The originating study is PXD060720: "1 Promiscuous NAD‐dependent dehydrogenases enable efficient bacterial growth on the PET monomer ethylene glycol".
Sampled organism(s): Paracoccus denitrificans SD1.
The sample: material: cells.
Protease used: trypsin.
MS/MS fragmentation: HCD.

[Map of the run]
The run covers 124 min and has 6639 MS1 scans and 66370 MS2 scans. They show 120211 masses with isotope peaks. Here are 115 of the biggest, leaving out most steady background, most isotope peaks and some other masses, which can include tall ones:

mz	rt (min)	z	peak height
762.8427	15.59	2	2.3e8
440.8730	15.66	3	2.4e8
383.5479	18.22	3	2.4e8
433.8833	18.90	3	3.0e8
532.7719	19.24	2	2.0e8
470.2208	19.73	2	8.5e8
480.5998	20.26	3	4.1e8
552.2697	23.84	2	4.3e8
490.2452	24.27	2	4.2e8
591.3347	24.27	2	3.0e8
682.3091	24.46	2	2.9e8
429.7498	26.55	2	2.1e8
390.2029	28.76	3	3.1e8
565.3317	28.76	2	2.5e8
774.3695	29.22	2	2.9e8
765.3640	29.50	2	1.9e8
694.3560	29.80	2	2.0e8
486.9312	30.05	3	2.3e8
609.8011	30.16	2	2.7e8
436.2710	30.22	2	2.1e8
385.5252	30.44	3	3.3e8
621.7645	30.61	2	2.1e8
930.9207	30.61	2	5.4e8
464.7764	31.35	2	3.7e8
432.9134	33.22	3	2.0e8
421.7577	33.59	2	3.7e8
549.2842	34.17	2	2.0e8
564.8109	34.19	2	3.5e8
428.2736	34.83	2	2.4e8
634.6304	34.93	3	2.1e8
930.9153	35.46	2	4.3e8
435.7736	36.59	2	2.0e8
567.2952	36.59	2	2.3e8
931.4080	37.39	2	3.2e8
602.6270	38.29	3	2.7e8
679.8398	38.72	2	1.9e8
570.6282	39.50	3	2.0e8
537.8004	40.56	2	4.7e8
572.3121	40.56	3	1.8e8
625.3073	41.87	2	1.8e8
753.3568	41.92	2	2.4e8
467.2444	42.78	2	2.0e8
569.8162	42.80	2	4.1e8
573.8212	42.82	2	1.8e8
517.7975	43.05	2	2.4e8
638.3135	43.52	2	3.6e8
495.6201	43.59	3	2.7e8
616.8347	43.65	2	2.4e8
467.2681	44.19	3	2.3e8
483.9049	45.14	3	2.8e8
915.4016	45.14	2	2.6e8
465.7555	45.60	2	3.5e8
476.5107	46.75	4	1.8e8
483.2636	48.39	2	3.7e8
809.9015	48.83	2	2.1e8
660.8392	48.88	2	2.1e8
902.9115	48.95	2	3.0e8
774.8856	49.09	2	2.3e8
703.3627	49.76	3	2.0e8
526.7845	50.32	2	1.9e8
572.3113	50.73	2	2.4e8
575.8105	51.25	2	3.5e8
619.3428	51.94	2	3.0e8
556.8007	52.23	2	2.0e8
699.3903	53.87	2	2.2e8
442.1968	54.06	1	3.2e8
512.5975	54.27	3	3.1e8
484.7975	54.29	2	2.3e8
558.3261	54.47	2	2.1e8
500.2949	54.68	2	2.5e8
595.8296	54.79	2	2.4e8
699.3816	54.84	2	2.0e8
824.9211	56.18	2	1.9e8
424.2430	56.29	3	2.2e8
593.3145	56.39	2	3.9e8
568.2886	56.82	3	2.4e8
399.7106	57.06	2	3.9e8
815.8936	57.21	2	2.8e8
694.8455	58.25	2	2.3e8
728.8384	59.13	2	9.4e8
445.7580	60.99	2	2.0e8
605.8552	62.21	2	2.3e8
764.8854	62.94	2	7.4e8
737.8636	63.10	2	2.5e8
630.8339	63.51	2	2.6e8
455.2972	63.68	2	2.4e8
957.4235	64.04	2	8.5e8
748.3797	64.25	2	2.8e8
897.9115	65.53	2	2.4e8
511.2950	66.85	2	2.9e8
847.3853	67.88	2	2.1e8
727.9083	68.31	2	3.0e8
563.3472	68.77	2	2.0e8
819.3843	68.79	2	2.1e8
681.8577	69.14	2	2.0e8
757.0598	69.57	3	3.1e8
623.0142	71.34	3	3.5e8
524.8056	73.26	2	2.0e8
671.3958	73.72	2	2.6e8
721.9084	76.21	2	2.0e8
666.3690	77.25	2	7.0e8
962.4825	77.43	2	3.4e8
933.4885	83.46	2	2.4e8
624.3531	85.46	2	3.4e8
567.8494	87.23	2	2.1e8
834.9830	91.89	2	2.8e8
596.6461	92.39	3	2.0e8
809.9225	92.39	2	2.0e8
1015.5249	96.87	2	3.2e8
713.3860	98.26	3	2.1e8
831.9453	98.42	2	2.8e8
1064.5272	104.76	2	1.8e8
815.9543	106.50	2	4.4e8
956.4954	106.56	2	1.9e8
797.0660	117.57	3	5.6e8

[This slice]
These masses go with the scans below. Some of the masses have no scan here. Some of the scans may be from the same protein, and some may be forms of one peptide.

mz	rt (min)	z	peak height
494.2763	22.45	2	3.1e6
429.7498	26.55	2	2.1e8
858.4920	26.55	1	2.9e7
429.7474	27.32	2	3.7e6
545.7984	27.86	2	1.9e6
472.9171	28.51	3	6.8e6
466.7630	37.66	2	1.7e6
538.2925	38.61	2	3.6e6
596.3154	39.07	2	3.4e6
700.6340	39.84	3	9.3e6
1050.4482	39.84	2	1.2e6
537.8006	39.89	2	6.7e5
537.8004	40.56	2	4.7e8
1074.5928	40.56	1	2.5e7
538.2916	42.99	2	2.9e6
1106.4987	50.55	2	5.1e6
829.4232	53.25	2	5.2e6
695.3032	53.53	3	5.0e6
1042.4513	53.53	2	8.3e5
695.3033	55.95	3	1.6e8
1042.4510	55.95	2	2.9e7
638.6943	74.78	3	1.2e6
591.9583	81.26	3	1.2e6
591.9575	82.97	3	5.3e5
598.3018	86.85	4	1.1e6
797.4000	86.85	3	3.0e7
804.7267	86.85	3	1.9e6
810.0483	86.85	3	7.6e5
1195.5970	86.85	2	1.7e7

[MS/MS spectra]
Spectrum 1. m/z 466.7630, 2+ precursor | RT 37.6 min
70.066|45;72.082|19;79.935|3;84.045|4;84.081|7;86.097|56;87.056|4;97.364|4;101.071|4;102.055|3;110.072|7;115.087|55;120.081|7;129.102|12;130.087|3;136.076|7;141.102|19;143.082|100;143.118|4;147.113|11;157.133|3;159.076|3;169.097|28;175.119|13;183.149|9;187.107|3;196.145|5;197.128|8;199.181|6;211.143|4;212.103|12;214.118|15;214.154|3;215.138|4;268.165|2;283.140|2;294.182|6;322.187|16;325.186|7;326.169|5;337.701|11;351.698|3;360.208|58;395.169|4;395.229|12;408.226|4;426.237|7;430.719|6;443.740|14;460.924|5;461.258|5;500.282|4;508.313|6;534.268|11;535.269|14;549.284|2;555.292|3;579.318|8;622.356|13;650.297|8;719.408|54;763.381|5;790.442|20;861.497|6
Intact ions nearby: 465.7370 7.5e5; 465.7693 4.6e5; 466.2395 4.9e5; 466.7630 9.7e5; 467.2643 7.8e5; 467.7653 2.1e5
Peak annotations:
mz,ion
147.113,y1 +K
294.182,y2 +F
395.229,y3 +T
508.313,y4 +L
622.356,y5 +N
719.408,y6 +P
360.208,y6^2
790.442,y7 +A
143.082,b2 +AA
214.118,b3 +A
129.102,y1-H2O
130.087,y1-NH3
351.698,y6-NH3^2
115.087,a2
141.102,internal AP-CO
169.097,internal AP
197.128,internal LT-H2O
212.103,internal PN
215.138,internal LT
283.140,internal APN
325.186,internal PNL
426.237,internal PNLT
70.066,immonium P
84.081,immonium K-NH3
86.097,immonium L/I
87.056,immonium N
120.081,immonium F
Assignment: AAAPNLTFK
Conf.: almost certain
Also possible: -
Source protein: 3-hydroxy-D-aspartate aldolase (bhcC, A1B8Z1) (or a close relative)

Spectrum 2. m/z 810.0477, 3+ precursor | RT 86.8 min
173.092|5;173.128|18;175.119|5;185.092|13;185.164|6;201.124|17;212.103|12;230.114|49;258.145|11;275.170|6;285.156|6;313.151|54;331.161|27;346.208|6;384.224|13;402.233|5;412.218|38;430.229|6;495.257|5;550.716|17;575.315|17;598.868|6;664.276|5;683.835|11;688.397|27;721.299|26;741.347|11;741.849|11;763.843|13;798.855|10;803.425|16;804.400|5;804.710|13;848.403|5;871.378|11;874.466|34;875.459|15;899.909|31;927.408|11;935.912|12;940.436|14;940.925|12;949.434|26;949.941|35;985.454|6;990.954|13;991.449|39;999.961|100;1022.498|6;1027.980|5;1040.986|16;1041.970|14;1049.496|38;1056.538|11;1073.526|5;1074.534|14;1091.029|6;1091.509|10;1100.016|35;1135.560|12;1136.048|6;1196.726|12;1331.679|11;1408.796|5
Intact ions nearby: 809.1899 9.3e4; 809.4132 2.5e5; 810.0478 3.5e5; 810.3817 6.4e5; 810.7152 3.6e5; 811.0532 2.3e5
Peak annotations:
mz,ion
275.170,y2 +QK
346.208,y3 +A
575.315,y6 +SAA
688.397,y7 +L
803.425,y8 +D
874.466,y9 +A
741.347,y14^2
798.855,y15^2 +D
848.403,y16^2 +V
899.909,y17^2 +C
949.434,y18^2 +V
999.961,y19^2 +T
1049.496,y20^2 +V
1100.016,y21^2 +T
230.114,b3 +TGA
331.161,b4 +T
430.229,b5 +V
258.145,y2-NH3
940.436,y18-H2O^2
940.925,y18-NH3^2
990.954,y19-H2O^2
991.449,y19-NH3^2
1040.986,y20-NH3^2
1091.509,y21-NH3^2
212.103,b3-H2O
313.151,b4-H2O
412.218,b5-H2O
402.233,a5
173.092,internal AT
173.128,internal TV-CO
201.124,internal TV
741.849,y14^2 isotope
949.941,y18^2 isotope
Assignment: TGATVTVCVDDVQNIADLSAAAQK plus a calcium ion in place of two protons (+37.947 Da), site not determined
Conf.: about even
Also possible: -
Source protein: 3-hydroxy-D-aspartate aldolase (bhcC, A1B8Z1) (or a close relative), if the peptide is right

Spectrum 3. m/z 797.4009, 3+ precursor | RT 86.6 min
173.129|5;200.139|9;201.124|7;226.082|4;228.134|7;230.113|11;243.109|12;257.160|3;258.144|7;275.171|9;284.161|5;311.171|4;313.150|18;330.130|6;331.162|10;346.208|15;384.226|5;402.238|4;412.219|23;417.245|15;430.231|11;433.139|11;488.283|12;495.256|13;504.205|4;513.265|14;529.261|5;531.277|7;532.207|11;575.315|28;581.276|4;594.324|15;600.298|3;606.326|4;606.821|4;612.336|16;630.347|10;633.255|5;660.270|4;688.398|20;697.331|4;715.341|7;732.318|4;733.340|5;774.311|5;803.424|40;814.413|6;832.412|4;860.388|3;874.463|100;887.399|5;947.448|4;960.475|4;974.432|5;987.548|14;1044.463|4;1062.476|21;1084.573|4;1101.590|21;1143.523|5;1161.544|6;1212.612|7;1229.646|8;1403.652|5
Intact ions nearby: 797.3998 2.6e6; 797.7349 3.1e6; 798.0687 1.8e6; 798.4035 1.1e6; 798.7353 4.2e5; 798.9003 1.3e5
Peak annotations:
mz,ion
275.171,y2 +QK
346.208,y3 +A
417.245,y4 +A
488.283,y5 +A
575.315,y6 +S
688.398,y7 +L
803.424,y8 +D
874.463,y9 +A
987.548,y10 +I
1101.590,y11 +N
1229.646,y12 +Q
230.113,b3 +TGA
331.162,b4 +T
430.231,b5 +V
531.277,b6 +T
630.347,b7 +V
947.448,b10 +CVD
1062.476,b11 +D
1161.544,b12 +V
1403.652,b14 +QN
257.160,y2-H2O
258.144,y2-NH3
1084.573,y11-NH3
1212.612,y12-NH3
606.326,y12-H2O^2
313.150,b4-H2O
412.219,b5-H2O
513.265,b6-H2O
612.336,b7-H2O
715.341,b8-H2O
814.413,b9-H2O
1044.463,b11-H2O
173.129,internal TV-CO
200.139,internal VQ-CO
201.124,internal TV
228.134,internal VQ
243.109,internal QN
330.130,internal VDD
433.139,internal CVDD
Assignment: TGATVTVCVDDVQNIADLSAAAQK
Conf.: highly likely
Also possible: -
Source protein: 3-hydroxy-D-aspartate aldolase (bhcC, A1B8Z1) (or a close relative)

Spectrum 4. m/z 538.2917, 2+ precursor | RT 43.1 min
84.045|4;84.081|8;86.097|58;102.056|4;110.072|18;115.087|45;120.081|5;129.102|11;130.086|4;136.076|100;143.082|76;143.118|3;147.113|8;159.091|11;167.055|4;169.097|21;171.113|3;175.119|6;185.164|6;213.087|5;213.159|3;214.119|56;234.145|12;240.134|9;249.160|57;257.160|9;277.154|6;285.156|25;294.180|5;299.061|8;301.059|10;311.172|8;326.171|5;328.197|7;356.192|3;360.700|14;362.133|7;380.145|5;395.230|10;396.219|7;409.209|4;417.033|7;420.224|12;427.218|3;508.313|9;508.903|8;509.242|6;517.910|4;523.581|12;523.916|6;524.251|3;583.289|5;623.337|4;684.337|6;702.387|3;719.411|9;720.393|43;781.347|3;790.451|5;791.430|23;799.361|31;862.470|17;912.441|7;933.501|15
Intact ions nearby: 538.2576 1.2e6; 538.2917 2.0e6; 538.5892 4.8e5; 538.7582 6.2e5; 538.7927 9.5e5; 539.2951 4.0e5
Against scan 1, this peptide measures about 143.06 Da heavier. Shared peaks include scan 1's b2, b3, y1, y2, y3 and y4. Moved by the same mass: that scan's y6 to 862.470 (y8 here), y7 to 933.501 (y9 here).
Peak annotations:
mz,ion
147.113,y1 +K
294.180,y2 +F
395.230,y3 +T
508.313,y4 +L
623.337,y5 +N(+0.98)
720.393,y6 +P
360.700,y6^2
791.430,y7 +A
396.219,y7^2
862.470,y8 +A
933.501,y9 +A
143.082,b2 +AA
214.119,b3 +A
285.156,b4 +A
356.192,b5 +A
129.102,y1-H2O
130.086,y1-NH3
277.154,y2-NH3
702.387,y6-H2O
912.441,b10-NH3
115.087,a2
257.160,a4
328.197,a5
169.097,internal AP
213.087,internal PN(+0.98)
240.134,internal AAP
311.172,internal AAAP
326.171,internal PN(+0.98)L
427.218,internal PN(+0.98)LT
84.081,immonium K-NH3
86.097,immonium L/I
120.081,immonium F
Assignment: AAAAAPN(+0.98)LTFK
Conf.: almost certain
Also possible: -
Source protein: 3-hydroxy-D-aspartate aldolase (bhcC, A1B8Z1) (or a close relative)

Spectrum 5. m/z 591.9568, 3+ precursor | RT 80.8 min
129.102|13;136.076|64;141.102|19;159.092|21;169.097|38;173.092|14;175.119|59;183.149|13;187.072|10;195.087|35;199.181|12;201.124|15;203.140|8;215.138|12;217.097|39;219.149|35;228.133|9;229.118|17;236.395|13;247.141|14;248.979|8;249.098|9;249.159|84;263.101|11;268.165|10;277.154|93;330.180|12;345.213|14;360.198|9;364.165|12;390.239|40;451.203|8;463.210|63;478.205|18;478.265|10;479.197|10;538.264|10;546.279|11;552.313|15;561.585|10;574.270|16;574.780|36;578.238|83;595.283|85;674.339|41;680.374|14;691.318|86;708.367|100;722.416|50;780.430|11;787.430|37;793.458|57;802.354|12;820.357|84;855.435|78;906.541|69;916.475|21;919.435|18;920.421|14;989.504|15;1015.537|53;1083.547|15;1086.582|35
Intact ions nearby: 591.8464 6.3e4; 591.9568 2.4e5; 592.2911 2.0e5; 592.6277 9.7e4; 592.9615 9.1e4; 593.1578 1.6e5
Peak annotations:
mz,ion
175.119,y1 +R
360.198,y4 +GAG
463.210,y5 +C
578.238,y6 +D
691.318,y7 +I
820.357,y8 +E
919.435,y9 +V
195.087,b2 +HG
538.264,b5 +TEL
595.283,b6 +G
708.367,b7 +I
855.435,b8 +F
1083.547,b10 +VE
802.354,y8-H2O
680.374,a7
Assignment: HGTELGIFVEIDCGAGR
Conf.: highly likely
Also possible: -
Source protein: 3-hydroxy-D-aspartate aldolase (bhcC, A1B8Z1) (or a close relative)

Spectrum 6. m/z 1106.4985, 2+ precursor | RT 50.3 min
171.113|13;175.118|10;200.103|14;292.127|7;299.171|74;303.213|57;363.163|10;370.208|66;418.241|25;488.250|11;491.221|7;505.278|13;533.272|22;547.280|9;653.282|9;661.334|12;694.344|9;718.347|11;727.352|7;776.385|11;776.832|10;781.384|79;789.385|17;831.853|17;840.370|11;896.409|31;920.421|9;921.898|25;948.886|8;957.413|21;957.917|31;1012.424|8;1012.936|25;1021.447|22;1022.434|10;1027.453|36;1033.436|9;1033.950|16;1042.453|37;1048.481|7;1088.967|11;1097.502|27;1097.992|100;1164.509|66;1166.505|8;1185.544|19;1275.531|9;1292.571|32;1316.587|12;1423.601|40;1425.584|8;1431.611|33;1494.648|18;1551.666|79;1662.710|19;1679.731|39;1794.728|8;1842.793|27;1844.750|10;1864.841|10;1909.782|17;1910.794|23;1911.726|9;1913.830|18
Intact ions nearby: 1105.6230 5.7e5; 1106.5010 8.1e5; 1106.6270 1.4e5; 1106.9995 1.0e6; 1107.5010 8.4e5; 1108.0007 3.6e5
Peak annotations:
mz,ion
303.213,y2 +RK
418.241,y3 +D
547.280,y4 +E
694.344,y5 +F
781.384,y6 +S
896.409,y7 +D
1027.453,y8 +M
1164.509,y9 +H
1292.571,y10 +Q
1423.601,y11 +M
1494.648,y12 +A
1551.666,y13 +G
1679.731,y14 +Q
840.370,y14^2
1842.793,y15 +Y
921.898,y15^2
1913.830,y16 +A
957.413,y16^2
1021.447,y17^2 +Q
171.113,b2 +GI
299.171,b3 +Q
370.208,b4 +A
533.272,b5 +Y
661.334,b6 +Q
718.347,b7 +G
789.385,b8 +A
920.421,b9 +M
1048.481,b10 +Q
1185.544,b11 +H
1316.587,b12 +M
1431.611,b13 +D
1794.728,b16 +SFE
1909.782,b17 +D
1033.436,b18^2 +R
1275.531,y10-NH3
1662.710,y14-NH3
831.853,y14-NH3^2
1012.424,y17-H2O^2
1012.936,y17-NH3^2
505.278,a5
1097.502,parent-H2O^2
1097.992,parent-NH3^2
200.103,internal QA
292.127,internal YQ
363.163,internal QAY
491.221,internal QAYQ
957.917,y16^2 isotope
1910.794,b17 isotope
Assignment: GIQAYQGAMQHMDSFEDRK
Conf.: almost certain
Also possible: -
Source protein: 3-hydroxy-D-aspartate aldolase (bhcC, A1B8Z1)

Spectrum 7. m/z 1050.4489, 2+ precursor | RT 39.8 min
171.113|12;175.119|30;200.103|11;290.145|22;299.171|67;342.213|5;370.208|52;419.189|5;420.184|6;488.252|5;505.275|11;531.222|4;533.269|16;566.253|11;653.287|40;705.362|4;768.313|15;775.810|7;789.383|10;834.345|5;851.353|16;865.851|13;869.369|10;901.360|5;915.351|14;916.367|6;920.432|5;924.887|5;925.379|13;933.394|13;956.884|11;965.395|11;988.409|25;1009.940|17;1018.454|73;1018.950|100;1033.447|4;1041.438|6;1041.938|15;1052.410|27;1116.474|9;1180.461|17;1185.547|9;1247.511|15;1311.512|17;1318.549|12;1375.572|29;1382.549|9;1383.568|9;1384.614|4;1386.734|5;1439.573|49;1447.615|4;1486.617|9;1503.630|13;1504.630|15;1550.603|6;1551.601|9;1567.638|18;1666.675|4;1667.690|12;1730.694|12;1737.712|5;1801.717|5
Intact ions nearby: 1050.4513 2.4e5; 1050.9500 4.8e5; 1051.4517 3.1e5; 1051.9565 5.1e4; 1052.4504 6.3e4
Compared with scan 6, the neutral mass is about 112.10 Da lighter. Shared peaks include scan 6's b2, b3, b4, b5, b8, b9 and b11. Shifted by that mass: scan 6's y8 to 915.351 (y7 here), y9 to 1052.410 (y8 here), y10 to 1180.461 (y9 here), y11 to 1311.512 (y10 here), y12 to 1382.549 (y11 here).
Peak annotations:
mz,ion
175.119,y1 +R
290.145,y2 +D
419.189,y3 +E
566.253,y4 +F
653.287,y5 +S
768.313,y6 +D
915.351,y7 +M(+15.99)
1052.410,y8 +H
1180.461,y9 +Q
1311.512,y10 +M
1382.549,y11 +A
1439.573,y12 +G
1567.638,y13 +Q
1730.694,y14 +Y
865.851,y14^2
1801.717,y15 +A
901.360,y15^2
965.395,y16^2 +Q
171.113,b2 +GI
299.171,b3 +Q
370.208,b4 +A
533.269,b5 +Y
789.383,b8 +QGA
920.432,b9 +M
1185.547,b11 +QH
1447.615,b13 +M(+15.99)D
851.353,y7-CH4SO
988.409,y8-CH4SO
1116.474,y9-CH4SO
1247.511,y10-CH4SO
1318.549,y11-CH4SO
1375.572,y12-CH4SO
1503.630,y13-CH4SO
1550.603,y13-NH3
775.810,y13-NH3^2
869.369,y15-CH4SO^2
933.394,y16-CH4SO^2
956.884,y16-NH3^2
342.213,a4
505.275,a5
1018.454,parent-CH4SO^2
1041.438,parent-H2O^2
1041.938,parent-NH3^2
200.103,internal QA
420.184,internal AYQG
1018.950,parent-CH4SO^2 isotope
1504.630,y13-CH4SO isotope
1551.601,y13-NH3 isotope
Assignment: GIQAYQGAMQHM(+15.99)DSFEDR
Conf.: almost certain
Also possible: -
Source protein: 3-hydroxy-D-aspartate aldolase (bhcC, A1B8Z1)

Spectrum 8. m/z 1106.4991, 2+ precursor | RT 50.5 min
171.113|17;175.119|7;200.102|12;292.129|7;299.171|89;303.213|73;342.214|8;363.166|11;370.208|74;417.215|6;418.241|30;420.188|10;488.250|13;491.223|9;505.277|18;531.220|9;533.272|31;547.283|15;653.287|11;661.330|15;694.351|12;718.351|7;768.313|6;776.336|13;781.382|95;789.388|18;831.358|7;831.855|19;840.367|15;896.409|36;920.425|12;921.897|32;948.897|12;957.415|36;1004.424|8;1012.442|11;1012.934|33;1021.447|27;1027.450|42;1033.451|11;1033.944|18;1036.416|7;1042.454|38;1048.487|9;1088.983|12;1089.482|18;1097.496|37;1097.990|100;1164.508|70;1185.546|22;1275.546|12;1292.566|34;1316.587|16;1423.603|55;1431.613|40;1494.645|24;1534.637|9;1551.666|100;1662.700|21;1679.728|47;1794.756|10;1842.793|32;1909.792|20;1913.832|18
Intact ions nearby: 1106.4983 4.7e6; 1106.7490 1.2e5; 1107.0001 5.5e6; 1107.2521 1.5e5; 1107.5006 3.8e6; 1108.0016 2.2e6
The same precursor as scan 6 and at about the same time. Shared peaks include scan 6's y13, y14, y14^2, y15, y15^2, y16, y16^2 and y17^2.
Peak annotations:
mz,ion
303.213,y2 +RK
418.241,y3 +D
547.283,y4 +E
694.351,y5 +F
781.382,y6 +S
896.409,y7 +D
1027.450,y8 +M
1164.508,y9 +H
1292.566,y10 +Q
1423.603,y11 +M
1494.645,y12 +A
1551.666,y13 +G
776.336,y13^2
1679.728,y14 +Q
840.367,y14^2
1842.793,y15 +Y
921.897,y15^2
1913.832,y16 +A
957.415,y16^2
1021.447,y17^2 +Q
171.113,b2 +GI
299.171,b3 +Q
370.208,b4 +A
533.272,b5 +Y
661.330,b6 +Q
718.351,b7 +G
789.388,b8 +A
920.425,b9 +M
1048.487,b10 +Q
1185.546,b11 +H
1316.587,b12 +M
1431.613,b13 +D
1794.756,b16 +SFE
1909.792,b17 +D
1033.451,b18^2 +R
1275.546,y10-NH3
1534.637,y13-NH3
1662.700,y14-NH3
831.358,y14-H2O^2
831.855,y14-NH3^2
948.897,y16-NH3^2
1012.442,y17-H2O^2
1012.934,y17-NH3^2
342.214,a4
505.277,a5
1097.496,parent-H2O^2
1097.990,parent-NH3^2
200.102,internal QA
292.129,internal YQ
363.166,internal QAY
420.188,internal AYQG
491.223,internal QAYQ
1033.944,b18^2 isotope
Assignment: GIQAYQGAMQHMDSFEDRK
Conf.: almost certain
Also possible: -
Source protein: 3-hydroxy-D-aspartate aldolase (bhcC, A1B8Z1)

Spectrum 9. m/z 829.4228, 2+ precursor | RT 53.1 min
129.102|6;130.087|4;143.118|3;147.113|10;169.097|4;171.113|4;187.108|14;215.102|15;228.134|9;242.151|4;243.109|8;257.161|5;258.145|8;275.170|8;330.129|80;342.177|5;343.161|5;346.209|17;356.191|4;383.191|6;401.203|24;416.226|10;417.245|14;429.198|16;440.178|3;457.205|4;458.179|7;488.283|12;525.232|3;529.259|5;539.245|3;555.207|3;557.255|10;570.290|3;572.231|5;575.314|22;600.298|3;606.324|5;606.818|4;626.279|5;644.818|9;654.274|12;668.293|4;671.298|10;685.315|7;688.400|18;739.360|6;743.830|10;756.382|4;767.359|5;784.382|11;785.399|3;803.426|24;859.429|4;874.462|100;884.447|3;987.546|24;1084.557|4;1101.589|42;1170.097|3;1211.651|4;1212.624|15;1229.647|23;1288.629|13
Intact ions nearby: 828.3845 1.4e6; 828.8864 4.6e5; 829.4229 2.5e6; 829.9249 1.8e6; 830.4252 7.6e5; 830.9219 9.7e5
Relative to scan 3, this peptide measures about 732.35 Da lighter. Recurring here: that scan's y5, y6, y7, y8, y9, y10, y11 and y12. Shifted by that mass: scan 3's b10 to 215.102 (b2 here), b11 to 330.129 (b3 here), b12 to 429.198 (b4 here), b14 to 671.298 (b6 here).
Peak annotations:
mz,ion
147.113,y1 +K
275.170,y2 +Q
346.209,y3 +A
417.245,y4 +A
488.283,y5 +A
575.314,y6 +S
688.400,y7 +L
803.426,y8 +D
874.462,y9 +A
987.546,y10 +I
1101.589,y11 +N
1229.647,y12 +Q
215.102,b2 +VD
330.129,b3 +D
429.198,b4 +V
557.255,b5 +Q
671.298,b6 +N
784.382,b7 +I
129.102,y1-H2O
130.087,y1-NH3
257.161,y2-H2O
258.145,y2-NH3
1084.557,y11-NH3
1212.624,y12-NH3
606.324,y12-H2O^2
606.818,y12-NH3^2
539.245,b5-H2O
654.274,b6-NH3
767.359,b7-NH3
187.108,a2
401.203,a4
529.259,a5
228.134,internal VQ
243.109,internal QN
342.177,internal VQN
343.161,internal DVQ
356.191,internal QNI
457.205,internal DVQN
Assignment: VDDVQNIADLSAAAQK
Conf.: almost certain
Also possible: -
Source protein: 3-hydroxy-D-aspartate aldolase (bhcC, A1B8Z1) (or a close relative)

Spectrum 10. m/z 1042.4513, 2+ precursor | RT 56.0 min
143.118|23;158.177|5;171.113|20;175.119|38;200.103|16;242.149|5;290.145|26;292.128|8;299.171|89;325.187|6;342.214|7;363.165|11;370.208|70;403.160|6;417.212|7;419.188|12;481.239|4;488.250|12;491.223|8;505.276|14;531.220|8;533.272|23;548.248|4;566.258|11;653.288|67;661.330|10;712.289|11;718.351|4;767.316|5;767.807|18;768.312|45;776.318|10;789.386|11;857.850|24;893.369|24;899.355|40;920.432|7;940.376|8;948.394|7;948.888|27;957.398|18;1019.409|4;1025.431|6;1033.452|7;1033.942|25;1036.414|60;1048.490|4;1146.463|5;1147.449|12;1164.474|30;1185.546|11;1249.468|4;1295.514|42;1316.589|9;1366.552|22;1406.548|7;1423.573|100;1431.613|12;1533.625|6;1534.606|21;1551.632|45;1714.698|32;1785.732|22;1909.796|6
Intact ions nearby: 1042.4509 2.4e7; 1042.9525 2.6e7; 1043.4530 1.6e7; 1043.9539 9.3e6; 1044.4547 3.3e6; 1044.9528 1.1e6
Compared with scan 7, the neutral mass is about 16.00 Da lighter. Shared peaks include scan 7's b9, b11, y1, y2, y3, y4, y5 and y6. Shifted by that mass: that scan's b13 to 1431.613, y7 to 899.355, y8 to 1036.414, y9 to 1164.474, y10 to 1295.514.
Peak annotations:
mz,ion
175.119,y1 +R
290.145,y2 +D
419.188,y3 +E
566.258,y4 +F
653.288,y5 +S
768.312,y6 +D
899.355,y7 +M
1036.414,y8 +H
1164.474,y9 +Q
1295.514,y10 +M
1366.552,y11 +A
1423.573,y12 +G
712.289,y12^2
1551.632,y13 +Q
776.318,y13^2
1714.698,y14 +Y
857.850,y14^2
1785.732,y15 +A
893.369,y15^2
957.398,y16^2 +Q
171.113,b2 +GI
299.171,b3 +Q
370.208,b4 +A
533.272,b5 +Y
661.330,b6 +Q
718.351,b7 +G
789.386,b8 +A
920.432,b9 +M
1048.490,b10 +Q
1185.546,b11 +H
1316.589,b12 +M
1431.613,b13 +D
1909.796,b17
548.248,y4-H2O
1146.463,y9-H2O
1147.449,y9-NH3
1406.548,y12-NH3
1533.625,y13-H2O
1534.606,y13-NH3
767.316,y13-H2O^2
767.807,y13-NH3^2
948.394,y16-H2O^2
948.888,y16-NH3^2
143.118,a2
342.214,a4
505.276,a5
1033.452,parent-H2O^2
1033.942,parent-NH3^2
200.103,internal QA
242.149,internal IQ
292.128,internal YQ
363.165,internal QAY
491.223,internal QAYQ
Assignment: GIQAYQGAMQHMDSFEDR
Conf.: almost certain
Also possible: -
Source protein: 3-hydroxy-D-aspartate aldolase (bhcC, A1B8Z1)

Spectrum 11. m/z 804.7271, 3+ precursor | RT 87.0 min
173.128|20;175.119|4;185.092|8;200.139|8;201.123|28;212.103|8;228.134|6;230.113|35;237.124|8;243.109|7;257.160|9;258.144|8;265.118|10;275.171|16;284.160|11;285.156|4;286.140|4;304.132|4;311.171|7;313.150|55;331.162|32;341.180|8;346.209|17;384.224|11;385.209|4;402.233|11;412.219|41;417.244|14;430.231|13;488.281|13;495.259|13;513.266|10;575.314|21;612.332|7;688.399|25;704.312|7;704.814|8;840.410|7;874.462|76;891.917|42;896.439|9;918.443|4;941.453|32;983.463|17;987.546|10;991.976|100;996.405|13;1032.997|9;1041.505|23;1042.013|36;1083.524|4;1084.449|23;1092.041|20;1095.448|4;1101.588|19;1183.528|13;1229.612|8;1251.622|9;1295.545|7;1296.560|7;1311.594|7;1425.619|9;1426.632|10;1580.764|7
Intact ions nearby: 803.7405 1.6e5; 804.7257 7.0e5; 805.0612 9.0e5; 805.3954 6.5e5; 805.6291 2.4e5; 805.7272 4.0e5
Peak annotations:
mz,ion
275.171,y2 +QK
346.209,y3 +A
417.244,y4 +A
488.281,y5 +A
575.314,y6 +S
688.399,y7 +L
874.462,y9 +AD
987.546,y10 +I
1101.588,y11 +N
1580.764,y15
840.410,y16^2 +V
891.917,y17^2 +C
941.453,y18^2 +V
991.976,y19^2 +T
1041.505,y20^2 +V
1092.041,y21^2 +T
230.113,b3 +TGA
331.162,b4 +T
430.231,b5 +V
1084.449,b11
1183.528,b12 +V
1311.594,b13 +Q
1425.619,b14 +N
257.160,y2-H2O
258.144,y2-NH3
983.463,y19-NH3^2
1032.997,y20-NH3^2
1083.524,y21-NH3^2
212.103,b3-H2O
313.150,b4-H2O
412.219,b5-H2O
513.266,b6-H2O
612.332,b7-H2O
402.233,a5
173.128,internal TV-CO
200.139,internal VQ-CO
201.123,internal TV
228.134,internal VQ
243.109,internal QN
304.132,internal TVC
1042.013,y20^2 isotope
1426.632,b14 isotope
Assignment: TGATVTVCVDDVQNIADLSAAAQK plus a sodium ion in place of a proton (+21.982 Da), site not determined
Conf.: about even
Also possible: -
Source protein: 3-hydroxy-D-aspartate aldolase (bhcC, A1B8Z1) (or a close relative), if the peptide is right

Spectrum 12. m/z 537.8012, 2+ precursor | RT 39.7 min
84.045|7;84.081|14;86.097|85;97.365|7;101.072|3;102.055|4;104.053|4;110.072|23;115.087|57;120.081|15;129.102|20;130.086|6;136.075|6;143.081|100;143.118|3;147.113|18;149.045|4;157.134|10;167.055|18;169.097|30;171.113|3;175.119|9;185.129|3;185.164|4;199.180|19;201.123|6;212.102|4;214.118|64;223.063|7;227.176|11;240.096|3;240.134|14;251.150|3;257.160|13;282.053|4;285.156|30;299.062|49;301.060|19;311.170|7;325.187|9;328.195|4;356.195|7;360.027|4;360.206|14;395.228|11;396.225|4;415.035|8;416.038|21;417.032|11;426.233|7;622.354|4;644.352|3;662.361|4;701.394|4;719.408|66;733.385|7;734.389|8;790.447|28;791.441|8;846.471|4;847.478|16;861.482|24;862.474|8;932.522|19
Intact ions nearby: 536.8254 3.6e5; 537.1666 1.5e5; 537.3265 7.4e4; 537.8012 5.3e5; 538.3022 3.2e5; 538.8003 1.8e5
Against scan 4, this peptide measures about 0.98 Da lighter. The peaks in common include that scan's b2, b3, b4, b5, y1 and y3. Shifted by that mass, divided by the ion's charge: scan 4's y5 to 622.354, y6 to 719.408, y6^2 to 360.206, y7 to 790.447, y8 to 861.482.
Peak annotations:
mz,ion
147.113,y1 +K
395.228,y3 +TF
622.354,y5 +NL
719.408,y6 +P
360.206,y6^2
790.447,y7 +A
861.482,y8 +A
932.522,y9 +A
143.081,b2 +AA
214.118,b3 +A
285.156,b4 +A
356.195,b5 +A
129.102,y1-H2O
130.086,y1-NH3
701.394,y6-H2O
662.361,b8-H2O
115.087,a2
257.160,a4
328.195,a5
169.097,internal AP
212.102,internal PN
240.134,internal AAP
311.170,internal AAAP
325.187,internal PNL
396.225,internal APNL
426.233,internal PNLT
84.081,immonium K-NH3
86.097,immonium L/I
120.081,immonium F
Assignment: AAAAAPNLTFK
Conf.: almost certain
Also possible: -
Source protein: 3-hydroxy-D-aspartate aldolase (bhcC, A1B8Z1) (or a close relative)

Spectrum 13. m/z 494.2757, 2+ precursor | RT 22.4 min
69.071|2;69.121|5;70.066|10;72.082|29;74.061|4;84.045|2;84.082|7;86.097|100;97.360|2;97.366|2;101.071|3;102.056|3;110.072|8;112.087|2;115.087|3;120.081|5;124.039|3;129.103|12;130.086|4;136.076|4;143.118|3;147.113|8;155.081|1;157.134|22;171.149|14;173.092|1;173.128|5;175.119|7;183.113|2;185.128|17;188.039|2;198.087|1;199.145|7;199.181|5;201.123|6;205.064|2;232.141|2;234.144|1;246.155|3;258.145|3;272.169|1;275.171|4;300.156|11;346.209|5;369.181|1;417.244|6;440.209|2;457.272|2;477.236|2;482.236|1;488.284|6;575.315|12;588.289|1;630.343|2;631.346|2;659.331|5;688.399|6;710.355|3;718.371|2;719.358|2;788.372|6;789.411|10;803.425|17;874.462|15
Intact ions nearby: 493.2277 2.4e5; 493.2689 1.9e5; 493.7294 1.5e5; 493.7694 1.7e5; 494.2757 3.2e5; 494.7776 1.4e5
Against scan 9, the neutral mass is about 670.29 Da lighter. Shared peaks include scan 9's y2, y3, y4, y5, y6, y7, y8 and y9.
Peak annotations:
mz,ion
147.113,y1 +K
275.171,y2 +Q
346.209,y3 +A
417.244,y4 +A
488.284,y5 +A
575.315,y6 +S
688.399,y7 +L
803.425,y8 +D
874.462,y9 +A
185.128,b2 +IA
300.156,b3 +D
129.103,y1-H2O
130.086,y1-NH3
258.145,y2-NH3
157.134,a2
173.128,internal LS-CO
183.113,internal LS-H2O
201.123,internal LS
84.045,immonium Q-NH3
84.082,immonium K-NH3
86.097,immonium L/I
101.071,immonium Q
Assignment: IADLSAAAQK
Conf.: almost certain
Also possible: -
Source protein: 3-hydroxy-D-aspartate aldolase (bhcC, A1B8Z1) (or a close relative)

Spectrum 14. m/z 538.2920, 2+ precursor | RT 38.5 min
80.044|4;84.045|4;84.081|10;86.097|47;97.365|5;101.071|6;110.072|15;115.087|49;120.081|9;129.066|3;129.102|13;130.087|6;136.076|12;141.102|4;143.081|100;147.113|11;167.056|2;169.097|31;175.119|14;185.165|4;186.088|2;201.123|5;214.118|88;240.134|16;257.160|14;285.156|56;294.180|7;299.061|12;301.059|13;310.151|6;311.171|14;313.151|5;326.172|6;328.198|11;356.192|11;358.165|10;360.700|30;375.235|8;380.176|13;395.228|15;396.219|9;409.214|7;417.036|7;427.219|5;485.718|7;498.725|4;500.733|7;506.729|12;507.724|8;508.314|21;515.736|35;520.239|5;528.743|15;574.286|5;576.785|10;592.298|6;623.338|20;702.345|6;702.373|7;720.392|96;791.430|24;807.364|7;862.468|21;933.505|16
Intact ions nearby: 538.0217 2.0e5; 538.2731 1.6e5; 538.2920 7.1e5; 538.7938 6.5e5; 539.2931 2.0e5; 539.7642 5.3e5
The same precursor as scan 4, but 5 min earlier. Shared peaks include that scan's y4, y5, y6, y6^2, y7, y7^2, y8 and y9.
Peak annotations:
mz,ion
147.113,y1 +K
294.180,y2 +F
395.228,y3 +T
508.314,y4 +L
623.338,y5 +N(+0.98)
720.392,y6 +P
360.700,y6^2
791.430,y7 +A
396.219,y7^2
862.468,y8 +A
933.505,y9 +A
143.081,b2 +AA
214.118,b3 +A
285.156,b4 +A
356.192,b5 +A
129.102,y1-H2O
130.087,y1-NH3
115.087,a2
257.160,a4
328.198,a5
141.102,internal AP-CO
169.097,internal AP
240.134,internal AAP
311.171,internal AAAP
326.172,internal PN(+0.98)L
427.219,internal PN(+0.98)LT
574.286,internal PN(+0.98)LTF
84.081,immonium K-NH3
86.097,immonium L/I
120.081,immonium F
Assignment: AAAAAPN(+0.98)LTFK
Conf.: almost certain
Also possible: -
Source protein: 3-hydroxy-D-aspartate aldolase (bhcC, A1B8Z1) (or a close relative)

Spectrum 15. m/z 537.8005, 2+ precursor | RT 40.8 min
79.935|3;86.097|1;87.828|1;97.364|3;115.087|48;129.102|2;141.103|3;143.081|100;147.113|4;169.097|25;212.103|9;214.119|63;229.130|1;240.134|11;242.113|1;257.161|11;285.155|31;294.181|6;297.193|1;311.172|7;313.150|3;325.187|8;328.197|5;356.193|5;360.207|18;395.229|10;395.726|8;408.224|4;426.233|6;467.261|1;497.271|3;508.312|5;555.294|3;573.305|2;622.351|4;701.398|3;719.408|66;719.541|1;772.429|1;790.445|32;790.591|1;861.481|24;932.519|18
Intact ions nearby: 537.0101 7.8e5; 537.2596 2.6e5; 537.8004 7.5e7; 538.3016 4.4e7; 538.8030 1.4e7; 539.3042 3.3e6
Same precursor as scan 12. The peaks in common include scan 12's y1, y3, y5, y6, y6^2, y7, y8 and y9.
Peak annotations:
mz,ion
147.113,y1 +K
294.181,y2 +F
395.229,y3 +T
508.312,y4 +L
622.351,y5 +N
719.408,y6 +P
360.207,y6^2
790.445,y7 +A
395.726,y7^2
861.481,y8 +A
932.519,y9 +A
143.081,b2 +AA
214.119,b3 +A
285.155,b4 +A
356.193,b5 +A
129.102,y1-H2O
701.398,y6-H2O
772.429,y7-H2O
115.087,a2
257.161,a4
328.197,a5
141.103,internal AP-CO
169.097,internal AP
212.103,internal PN
240.134,internal AAP
311.172,internal AAAP
325.187,internal PNL
426.233,internal PNLT
573.305,internal PNLTF
86.097,immonium L/I
Assignment: AAAAAPNLTFK
Conf.: almost certain
Also possible: -
Source protein: 3-hydroxy-D-aspartate aldolase (bhcC, A1B8Z1) (or a close relative)

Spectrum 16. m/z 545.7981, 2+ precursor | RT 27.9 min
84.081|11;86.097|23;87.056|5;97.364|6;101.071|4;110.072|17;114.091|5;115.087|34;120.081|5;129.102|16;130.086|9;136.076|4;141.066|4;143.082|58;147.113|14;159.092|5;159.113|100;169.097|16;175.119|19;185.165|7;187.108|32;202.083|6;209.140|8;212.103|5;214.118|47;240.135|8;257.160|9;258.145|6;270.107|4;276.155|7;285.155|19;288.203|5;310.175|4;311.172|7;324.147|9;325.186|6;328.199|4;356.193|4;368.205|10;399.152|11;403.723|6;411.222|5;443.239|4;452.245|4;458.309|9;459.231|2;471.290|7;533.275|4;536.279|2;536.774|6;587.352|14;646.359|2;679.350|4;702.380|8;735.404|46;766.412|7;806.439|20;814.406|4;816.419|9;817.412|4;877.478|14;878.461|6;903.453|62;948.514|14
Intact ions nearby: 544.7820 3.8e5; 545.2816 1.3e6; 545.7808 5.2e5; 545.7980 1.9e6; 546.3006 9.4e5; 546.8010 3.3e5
Peak annotations: none
Assignment: unidentified

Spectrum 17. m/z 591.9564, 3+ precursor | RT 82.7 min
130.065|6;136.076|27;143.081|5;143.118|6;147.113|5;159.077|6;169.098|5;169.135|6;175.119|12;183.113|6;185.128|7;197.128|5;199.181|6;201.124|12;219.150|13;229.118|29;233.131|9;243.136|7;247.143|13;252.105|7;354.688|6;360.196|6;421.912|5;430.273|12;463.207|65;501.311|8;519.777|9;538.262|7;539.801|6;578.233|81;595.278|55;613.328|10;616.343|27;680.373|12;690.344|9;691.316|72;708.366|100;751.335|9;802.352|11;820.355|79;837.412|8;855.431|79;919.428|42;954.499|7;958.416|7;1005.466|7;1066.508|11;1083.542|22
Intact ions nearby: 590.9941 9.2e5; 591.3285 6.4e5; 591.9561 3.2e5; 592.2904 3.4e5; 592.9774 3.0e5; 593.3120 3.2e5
Same precursor as scan 5, but 2 min later. Shared peaks include scan 5's b10, y1, y4, y5, y6, y7, y8 and y9.
Peak annotations:
mz,ion
175.119,y1 +R
360.196,y4 +GAG
463.207,y5 +C
578.233,y6 +D
691.316,y7 +I
820.355,y8 +E
919.428,y9 +V
1066.508,y10 +F
538.262,b5
595.278,b6 +G
708.366,b7 +I
354.688,b7^2
855.431,b8 +F
954.499,b9 +V
1083.542,b10 +E
802.352,y8-H2O
690.344,b7-H2O
837.412,b8-H2O
680.373,a7
159.077,internal GT
201.124,internal VE-CO
219.150,internal FV-CO
229.118,internal VE
247.143,internal FV
Assignment: HGTELGIFVEIDCGAGR
Conf.: highly likely
Also possible: -
Source protein: 3-hydroxy-D-aspartate aldolase (bhcC, A1B8Z1) (or a close relative)

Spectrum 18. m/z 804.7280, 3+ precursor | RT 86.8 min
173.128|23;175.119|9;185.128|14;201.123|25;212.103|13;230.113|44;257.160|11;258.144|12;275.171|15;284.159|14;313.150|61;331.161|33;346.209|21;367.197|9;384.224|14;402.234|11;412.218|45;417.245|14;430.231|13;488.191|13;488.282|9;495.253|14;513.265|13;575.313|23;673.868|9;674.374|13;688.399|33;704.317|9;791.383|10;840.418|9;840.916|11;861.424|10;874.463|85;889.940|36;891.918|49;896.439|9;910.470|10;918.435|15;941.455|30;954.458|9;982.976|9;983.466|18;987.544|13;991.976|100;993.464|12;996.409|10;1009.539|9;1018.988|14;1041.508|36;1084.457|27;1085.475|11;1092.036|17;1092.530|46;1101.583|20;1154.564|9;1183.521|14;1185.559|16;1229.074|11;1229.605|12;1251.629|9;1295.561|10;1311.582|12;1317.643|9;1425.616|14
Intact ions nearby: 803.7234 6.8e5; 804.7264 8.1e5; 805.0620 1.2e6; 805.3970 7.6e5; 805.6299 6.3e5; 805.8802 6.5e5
Peak annotations:
mz,ion
275.171,y2 +QK
346.209,y3 +A
417.245,y4 +A
488.282,y5 +A
575.313,y6 +S
688.399,y7 +L
874.463,y9 +AD
987.544,y10 +I
1101.583,y11 +N
840.418,y16^2
891.918,y17^2 +C
941.455,y18^2 +V
991.976,y19^2 +T
1041.508,y20^2 +V
1092.036,y21^2 +T
230.113,b3 +TGA
331.161,b4 +T
430.231,b5 +V
1084.457,b11
1183.521,b12 +V
1311.582,b13 +Q
1425.616,b14 +N
257.160,y2-H2O
258.144,y2-NH3
982.976,y19-H2O^2
983.466,y19-NH3^2
212.103,b3-H2O
313.150,b4-H2O
412.218,b5-H2O
513.265,b6-H2O
402.234,a5
173.128,internal TV-CO
185.128,internal IA
201.123,internal TV
840.916,y16^2 isotope
Assignment: TGATVTVCVDDVQNIADLSAAAQK with a sodium ion in place of a proton (+21.982 Da) (unlocalised)
Conf.: about even
Also possible: -
Source protein: 3-hydroxy-D-aspartate aldolase (bhcC, A1B8Z1) (or a close relative), if the peptide is right

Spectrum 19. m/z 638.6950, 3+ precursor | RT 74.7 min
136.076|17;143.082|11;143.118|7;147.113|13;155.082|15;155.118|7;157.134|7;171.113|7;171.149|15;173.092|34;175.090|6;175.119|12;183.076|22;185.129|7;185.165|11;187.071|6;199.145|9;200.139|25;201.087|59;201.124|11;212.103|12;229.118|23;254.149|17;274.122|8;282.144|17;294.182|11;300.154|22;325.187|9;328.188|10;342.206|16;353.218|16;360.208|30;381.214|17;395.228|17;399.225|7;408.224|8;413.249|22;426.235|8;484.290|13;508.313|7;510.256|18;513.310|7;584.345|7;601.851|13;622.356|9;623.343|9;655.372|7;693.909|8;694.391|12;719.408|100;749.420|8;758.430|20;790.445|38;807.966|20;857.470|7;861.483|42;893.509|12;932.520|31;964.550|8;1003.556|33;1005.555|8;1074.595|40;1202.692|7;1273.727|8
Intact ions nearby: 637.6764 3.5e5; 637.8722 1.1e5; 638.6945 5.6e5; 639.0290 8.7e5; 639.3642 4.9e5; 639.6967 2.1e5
Against scan 12, the neutral mass is about 839.48 Da heavier. The peaks in common include that scan's y1, y3, y5, y6, y6^2, y7, y8 and y9.
Peak annotations:
mz,ion
147.113,y1 +K
294.182,y2 +F
395.228,y3 +T
508.313,y4 +L
622.356,y5 +N
719.408,y6 +P
360.208,y6^2
790.445,y7 +A
861.483,y8 +A
932.520,y9 +A
1003.556,y10 +A
1074.595,y11 +A
1202.692,y12 +K
601.851,y12^2
1273.727,y13 +A
693.909,y14^2 +I
758.430,y15^2 +E
807.966,y16^2 +V
201.087,b2 +EA
300.154,b3 +V
399.225,b4 +V
749.420,y15-H2O^2
183.076,b2-H2O
282.144,b3-H2O
381.214,b4-H2O
510.256,b5-H2O
623.343,b6-H2O
893.509,b9-H2O
964.550,b10-H2O
173.092,a2
143.082,internal AA
143.118,internal AV-CO
157.134,internal IA-CO
171.113,internal AV
171.149,internal VV-CO
185.129,internal IA
199.145,internal VV
200.139,internal AK
201.124,internal VE-CO
212.103,internal PN
229.118,internal VE
325.187,internal PNL
328.188,internal VVE
426.235,internal PNLT
Assignment: EAVVEIAKAAAAAPNLTFK
Conf.: almost certain
Also possible: -
Source protein: 3-hydroxy-D-aspartate aldolase (bhcC, A1B8Z1) (or a close relative)

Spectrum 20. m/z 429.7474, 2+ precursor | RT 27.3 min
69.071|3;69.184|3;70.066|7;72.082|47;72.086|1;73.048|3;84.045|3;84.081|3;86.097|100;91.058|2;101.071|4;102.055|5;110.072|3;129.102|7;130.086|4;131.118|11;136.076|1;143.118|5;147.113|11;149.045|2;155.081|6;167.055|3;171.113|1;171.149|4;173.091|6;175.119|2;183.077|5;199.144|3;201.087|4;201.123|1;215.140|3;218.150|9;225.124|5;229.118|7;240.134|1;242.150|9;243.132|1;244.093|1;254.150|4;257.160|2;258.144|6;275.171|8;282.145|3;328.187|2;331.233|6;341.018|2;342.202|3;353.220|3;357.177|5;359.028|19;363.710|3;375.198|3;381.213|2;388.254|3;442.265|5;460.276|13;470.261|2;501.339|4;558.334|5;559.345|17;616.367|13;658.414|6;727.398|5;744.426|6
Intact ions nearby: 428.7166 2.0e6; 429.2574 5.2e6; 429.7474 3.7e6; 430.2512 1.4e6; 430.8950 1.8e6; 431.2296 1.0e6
Relative to scan 19, this peptide measures about 1055.58 Da lighter. Shared peaks include that scan's b2 and y1. Moved by the same mass: scan 19's y13 to 218.150 (y2 here).
Peak annotations:
mz,ion
147.113,y1 +K
218.150,y2 +A
331.233,y3 +I
460.276,y4 +E
559.345,y5 +V
658.414,y6 +V
201.087,b2 +EA
129.102,y1-H2O
130.086,y1-NH3
201.123,y2-NH3
442.265,y4-H2O
183.077,b2-H2O
282.145,b3-H2O
381.213,b4-H2O
102.055,a1
173.091,a2
143.118,internal AV-CO
171.113,internal AV
171.149,internal VV-CO
199.144,internal VV
215.140,internal EI-CO
225.124,internal EI-H2O
229.118,internal VE
243.132,internal EI
328.187,internal VVE
342.202,internal VEI
72.082,immonium V
84.045,immonium E-H2O
84.081,immonium K-NH3
86.097,immonium L/I
Assignment: EAVVEIAK
Conf.: highly likely
Also possible: -
Source protein: 3-hydroxy-D-aspartate aldolase (bhcC, A1B8Z1) (or a close relative)

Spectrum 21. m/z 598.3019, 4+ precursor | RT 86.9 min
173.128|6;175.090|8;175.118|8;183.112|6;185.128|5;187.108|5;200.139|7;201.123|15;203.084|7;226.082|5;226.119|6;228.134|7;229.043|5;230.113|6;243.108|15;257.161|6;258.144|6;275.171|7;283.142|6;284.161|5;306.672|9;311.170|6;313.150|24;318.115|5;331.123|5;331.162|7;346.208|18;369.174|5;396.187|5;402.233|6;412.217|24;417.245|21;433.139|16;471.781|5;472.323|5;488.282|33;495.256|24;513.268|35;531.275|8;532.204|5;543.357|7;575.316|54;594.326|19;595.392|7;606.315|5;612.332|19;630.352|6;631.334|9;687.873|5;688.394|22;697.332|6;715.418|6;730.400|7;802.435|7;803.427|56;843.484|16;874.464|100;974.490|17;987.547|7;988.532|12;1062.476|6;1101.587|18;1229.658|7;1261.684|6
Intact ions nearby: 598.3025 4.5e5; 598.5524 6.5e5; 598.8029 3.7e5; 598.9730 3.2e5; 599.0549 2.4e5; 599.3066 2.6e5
Same neutral mass as scan 3, at another charge and at about the same time. Recurring here: scan 3's y5, y6, y7, y8, y9, y10, y11 and y12.
Peak annotations:
mz,ion
275.171,y2 +QK
346.208,y3 +A
417.245,y4 +A
488.282,y5 +A
575.316,y6 +S
688.394,y7 +L
803.427,y8 +D
874.464,y9 +A
987.547,y10 +I
1101.587,y11 +N
1229.658,y12 +Q
230.113,b3 +TGA
331.162,b4 +T
531.275,b6 +VT
630.352,b7 +V
1062.476,b11
257.161,y2-H2O
258.144,y2-NH3
606.315,y12-H2O^2
313.150,b4-H2O
412.217,b5-H2O
513.268,b6-H2O
612.332,b7-H2O
173.128,internal TV-CO
175.090,internal VC-CO
183.112,internal TV-H2O
185.128,internal IA
200.139,internal VQ-CO
201.123,internal TV
203.084,internal VC
228.134,internal VQ
243.108,internal QN
433.139,internal CVDD
Assignment: TGATVTVCVDDVQNIADLSAAAQK
Conf.: highly likely
Also possible: -
Source protein: 3-hydroxy-D-aspartate aldolase (bhcC, A1B8Z1) (or a close relative)

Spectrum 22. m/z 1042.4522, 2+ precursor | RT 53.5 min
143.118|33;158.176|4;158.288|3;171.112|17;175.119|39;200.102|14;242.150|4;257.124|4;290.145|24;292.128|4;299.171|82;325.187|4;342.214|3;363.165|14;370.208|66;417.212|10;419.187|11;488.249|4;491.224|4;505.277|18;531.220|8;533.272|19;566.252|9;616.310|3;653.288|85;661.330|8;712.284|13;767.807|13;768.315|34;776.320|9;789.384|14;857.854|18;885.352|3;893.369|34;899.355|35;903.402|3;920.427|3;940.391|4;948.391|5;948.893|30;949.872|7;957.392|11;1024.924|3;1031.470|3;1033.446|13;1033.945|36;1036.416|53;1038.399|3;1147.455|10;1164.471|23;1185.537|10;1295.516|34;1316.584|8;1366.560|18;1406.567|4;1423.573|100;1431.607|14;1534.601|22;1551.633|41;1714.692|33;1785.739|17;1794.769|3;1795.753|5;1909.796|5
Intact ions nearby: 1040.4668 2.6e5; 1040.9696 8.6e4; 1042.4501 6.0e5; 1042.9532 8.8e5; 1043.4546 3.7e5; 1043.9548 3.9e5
The same precursor as scan 10, but 2 min earlier. The peaks in common include that scan's y12^2, y13, y13^2, y14, y14^2, y15, y15^2 and y16^2.
Peak annotations:
mz,ion
175.119,y1 +R
290.145,y2 +D
419.187,y3 +E
566.252,y4 +F
653.288,y5 +S
768.315,y6 +D
899.355,y7 +M
1036.416,y8 +H
1164.471,y9 +Q
1295.516,y10 +M
1366.560,y11 +A
1423.573,y12 +G
712.284,y12^2
1551.633,y13 +Q
776.320,y13^2
1714.692,y14 +Y
857.854,y14^2
1785.739,y15 +A
893.369,y15^2
957.392,y16^2 +Q
171.112,b2 +GI
299.171,b3 +Q
370.208,b4 +A
533.272,b5 +Y
661.330,b6 +Q
789.384,b8 +GA
920.427,b9 +M
1185.537,b11 +QH
1316.584,b12 +M
1431.607,b13 +D
1794.769,b16 +SFE
1909.796,b17 +D
1147.455,y9-NH3
1534.601,y13-NH3
767.807,y13-NH3^2
948.391,y16-H2O^2
948.893,y16-NH3^2
903.402,b9-NH3
1031.470,b10-NH3
143.118,a2
342.214,a4
505.277,a5
1033.446,parent-H2O^2
1033.945,parent-NH3^2
200.102,internal QA
242.150,internal IQ
257.124,internal QGA
292.128,internal YQ
363.165,internal QAY
491.224,internal QAYQ
Assignment: GIQAYQGAMQHMDSFEDR
Conf.: almost certain
Also possible: -
Source protein: 3-hydroxy-D-aspartate aldolase (bhcC, A1B8Z1)

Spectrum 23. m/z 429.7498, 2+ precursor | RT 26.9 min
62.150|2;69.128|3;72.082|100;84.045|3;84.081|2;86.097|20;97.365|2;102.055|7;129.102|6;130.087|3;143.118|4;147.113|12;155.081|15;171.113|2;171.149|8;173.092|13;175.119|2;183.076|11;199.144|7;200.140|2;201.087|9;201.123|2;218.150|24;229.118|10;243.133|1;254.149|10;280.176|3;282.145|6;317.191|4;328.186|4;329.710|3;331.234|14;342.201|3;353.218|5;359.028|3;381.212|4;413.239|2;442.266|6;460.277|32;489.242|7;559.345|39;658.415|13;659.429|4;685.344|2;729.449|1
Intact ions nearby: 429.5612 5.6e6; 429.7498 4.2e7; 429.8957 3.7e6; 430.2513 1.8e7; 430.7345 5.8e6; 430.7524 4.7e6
Same precursor as scan 20 and at about the same time. The peaks in common include scan 20's b2, y1, y2, y3, y4, y5 and y6.
Peak annotations:
mz,ion
147.113,y1 +K
218.150,y2 +A
331.234,y3 +I
460.277,y4 +E
559.345,y5 +V
280.176,y5^2
658.415,y6 +V
329.710,y6^2
729.449,y7 +A
201.087,b2 +EA
129.102,y1-H2O
130.087,y1-NH3
200.140,y2-H2O
201.123,y2-NH3
442.266,y4-H2O
183.076,b2-H2O
282.145,b3-H2O
381.212,b4-H2O
102.055,a1
173.092,a2
143.118,internal AV-CO
171.113,internal AV
171.149,internal VV-CO
199.144,internal VV
229.118,internal VE
243.133,internal EI
328.186,internal VVE
342.201,internal VEI
413.239,internal VEIA
72.082,immonium V
84.045,immonium E-H2O
84.081,immonium K-NH3
86.097,immonium L/I
Assignment: EAVVEIAK
Conf.: almost certain
Also possible: -
Source protein: 3-hydroxy-D-aspartate aldolase (bhcC, A1B8Z1) (or a close relative)

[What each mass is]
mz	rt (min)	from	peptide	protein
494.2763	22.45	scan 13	IADLSAAAQK	bhcC (or a close relative)
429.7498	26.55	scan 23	EAVVEIAK	bhcC (or a close relative)
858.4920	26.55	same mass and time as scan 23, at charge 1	EAVVEIAK	bhcC (or a close relative)
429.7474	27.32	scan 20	EAVVEIAK	bhcC (or a close relative)
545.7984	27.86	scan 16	not assigned	-
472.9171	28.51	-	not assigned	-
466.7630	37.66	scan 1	AAAPNLTFK	bhcC (or a close relative)
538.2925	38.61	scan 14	AAAAAPN(+0.98)LTFK	bhcC (or a close relative)
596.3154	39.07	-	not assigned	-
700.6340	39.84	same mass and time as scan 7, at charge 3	GIQAYQGAMQHM(+15.99)DSFEDR	bhcC
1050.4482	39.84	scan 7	GIQAYQGAMQHM(+15.99)DSFEDR	bhcC
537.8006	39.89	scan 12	AAAAAPNLTFK	bhcC (or a close relative)
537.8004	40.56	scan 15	AAAAAPNLTFK	bhcC (or a close relative)
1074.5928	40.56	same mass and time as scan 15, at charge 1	AAAAAPNLTFK	bhcC (or a close relative)
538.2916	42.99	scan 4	AAAAAPN(+0.98)LTFK	bhcC (or a close relative)
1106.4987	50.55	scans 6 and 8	GIQAYQGAMQHMDSFEDRK	bhcC
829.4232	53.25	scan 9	VDDVQNIADLSAAAQK	bhcC (or a close relative)
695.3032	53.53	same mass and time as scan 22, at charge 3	GIQAYQGAMQHMDSFEDR	bhcC
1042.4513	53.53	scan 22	GIQAYQGAMQHMDSFEDR	bhcC
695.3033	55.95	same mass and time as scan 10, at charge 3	GIQAYQGAMQHMDSFEDR	bhcC
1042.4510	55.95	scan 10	GIQAYQGAMQHMDSFEDR	bhcC
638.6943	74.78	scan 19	EAVVEIAKAAAAAPNLTFK	bhcC (or a close relative)
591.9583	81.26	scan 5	HGTELGIFVEIDCGAGR	bhcC (or a close relative)
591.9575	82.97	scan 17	HGTELGIFVEIDCGAGR	bhcC (or a close relative)
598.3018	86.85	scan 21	TGATVTVCVDDVQNIADLSAAAQK	bhcC (or a close relative)
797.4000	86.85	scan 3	TGATVTVCVDDVQNIADLSAAAQK	bhcC (or a close relative)
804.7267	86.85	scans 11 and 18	TGATVTVCVDDVQNIADLSAAAQK and a sodium ion in place of a proton (+21.982 Da), position not fixed by the fragments (only a guess)	bhcC (or a close relative), if the peptide is right
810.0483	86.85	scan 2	TGATVTVCVDDVQNIADLSAAAQK and a calcium ion in place of two protons (+37.947 Da), position not fixed by the fragments (only a guess)	bhcC (or a close relative), if the peptide is right
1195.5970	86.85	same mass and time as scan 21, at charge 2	TGATVTVCVDDVQNIADLSAAAQK	bhcC (or a close relative)

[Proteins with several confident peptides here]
- Scans 1, 3, 4, 5, 6, 7, 8, 9, 10, 12, 13, 14, 15, 17, 19, 20, 21, 22 and 23: 10 peptides of 3-hydroxy-D-aspartate aldolase (bhcC, A1B8Z1). These scans cover residues 122-162 and 169-206 of its 387 residues. 8 of the peptides could also come from a close relative. Scans 2, 11 and 18 may belong here too.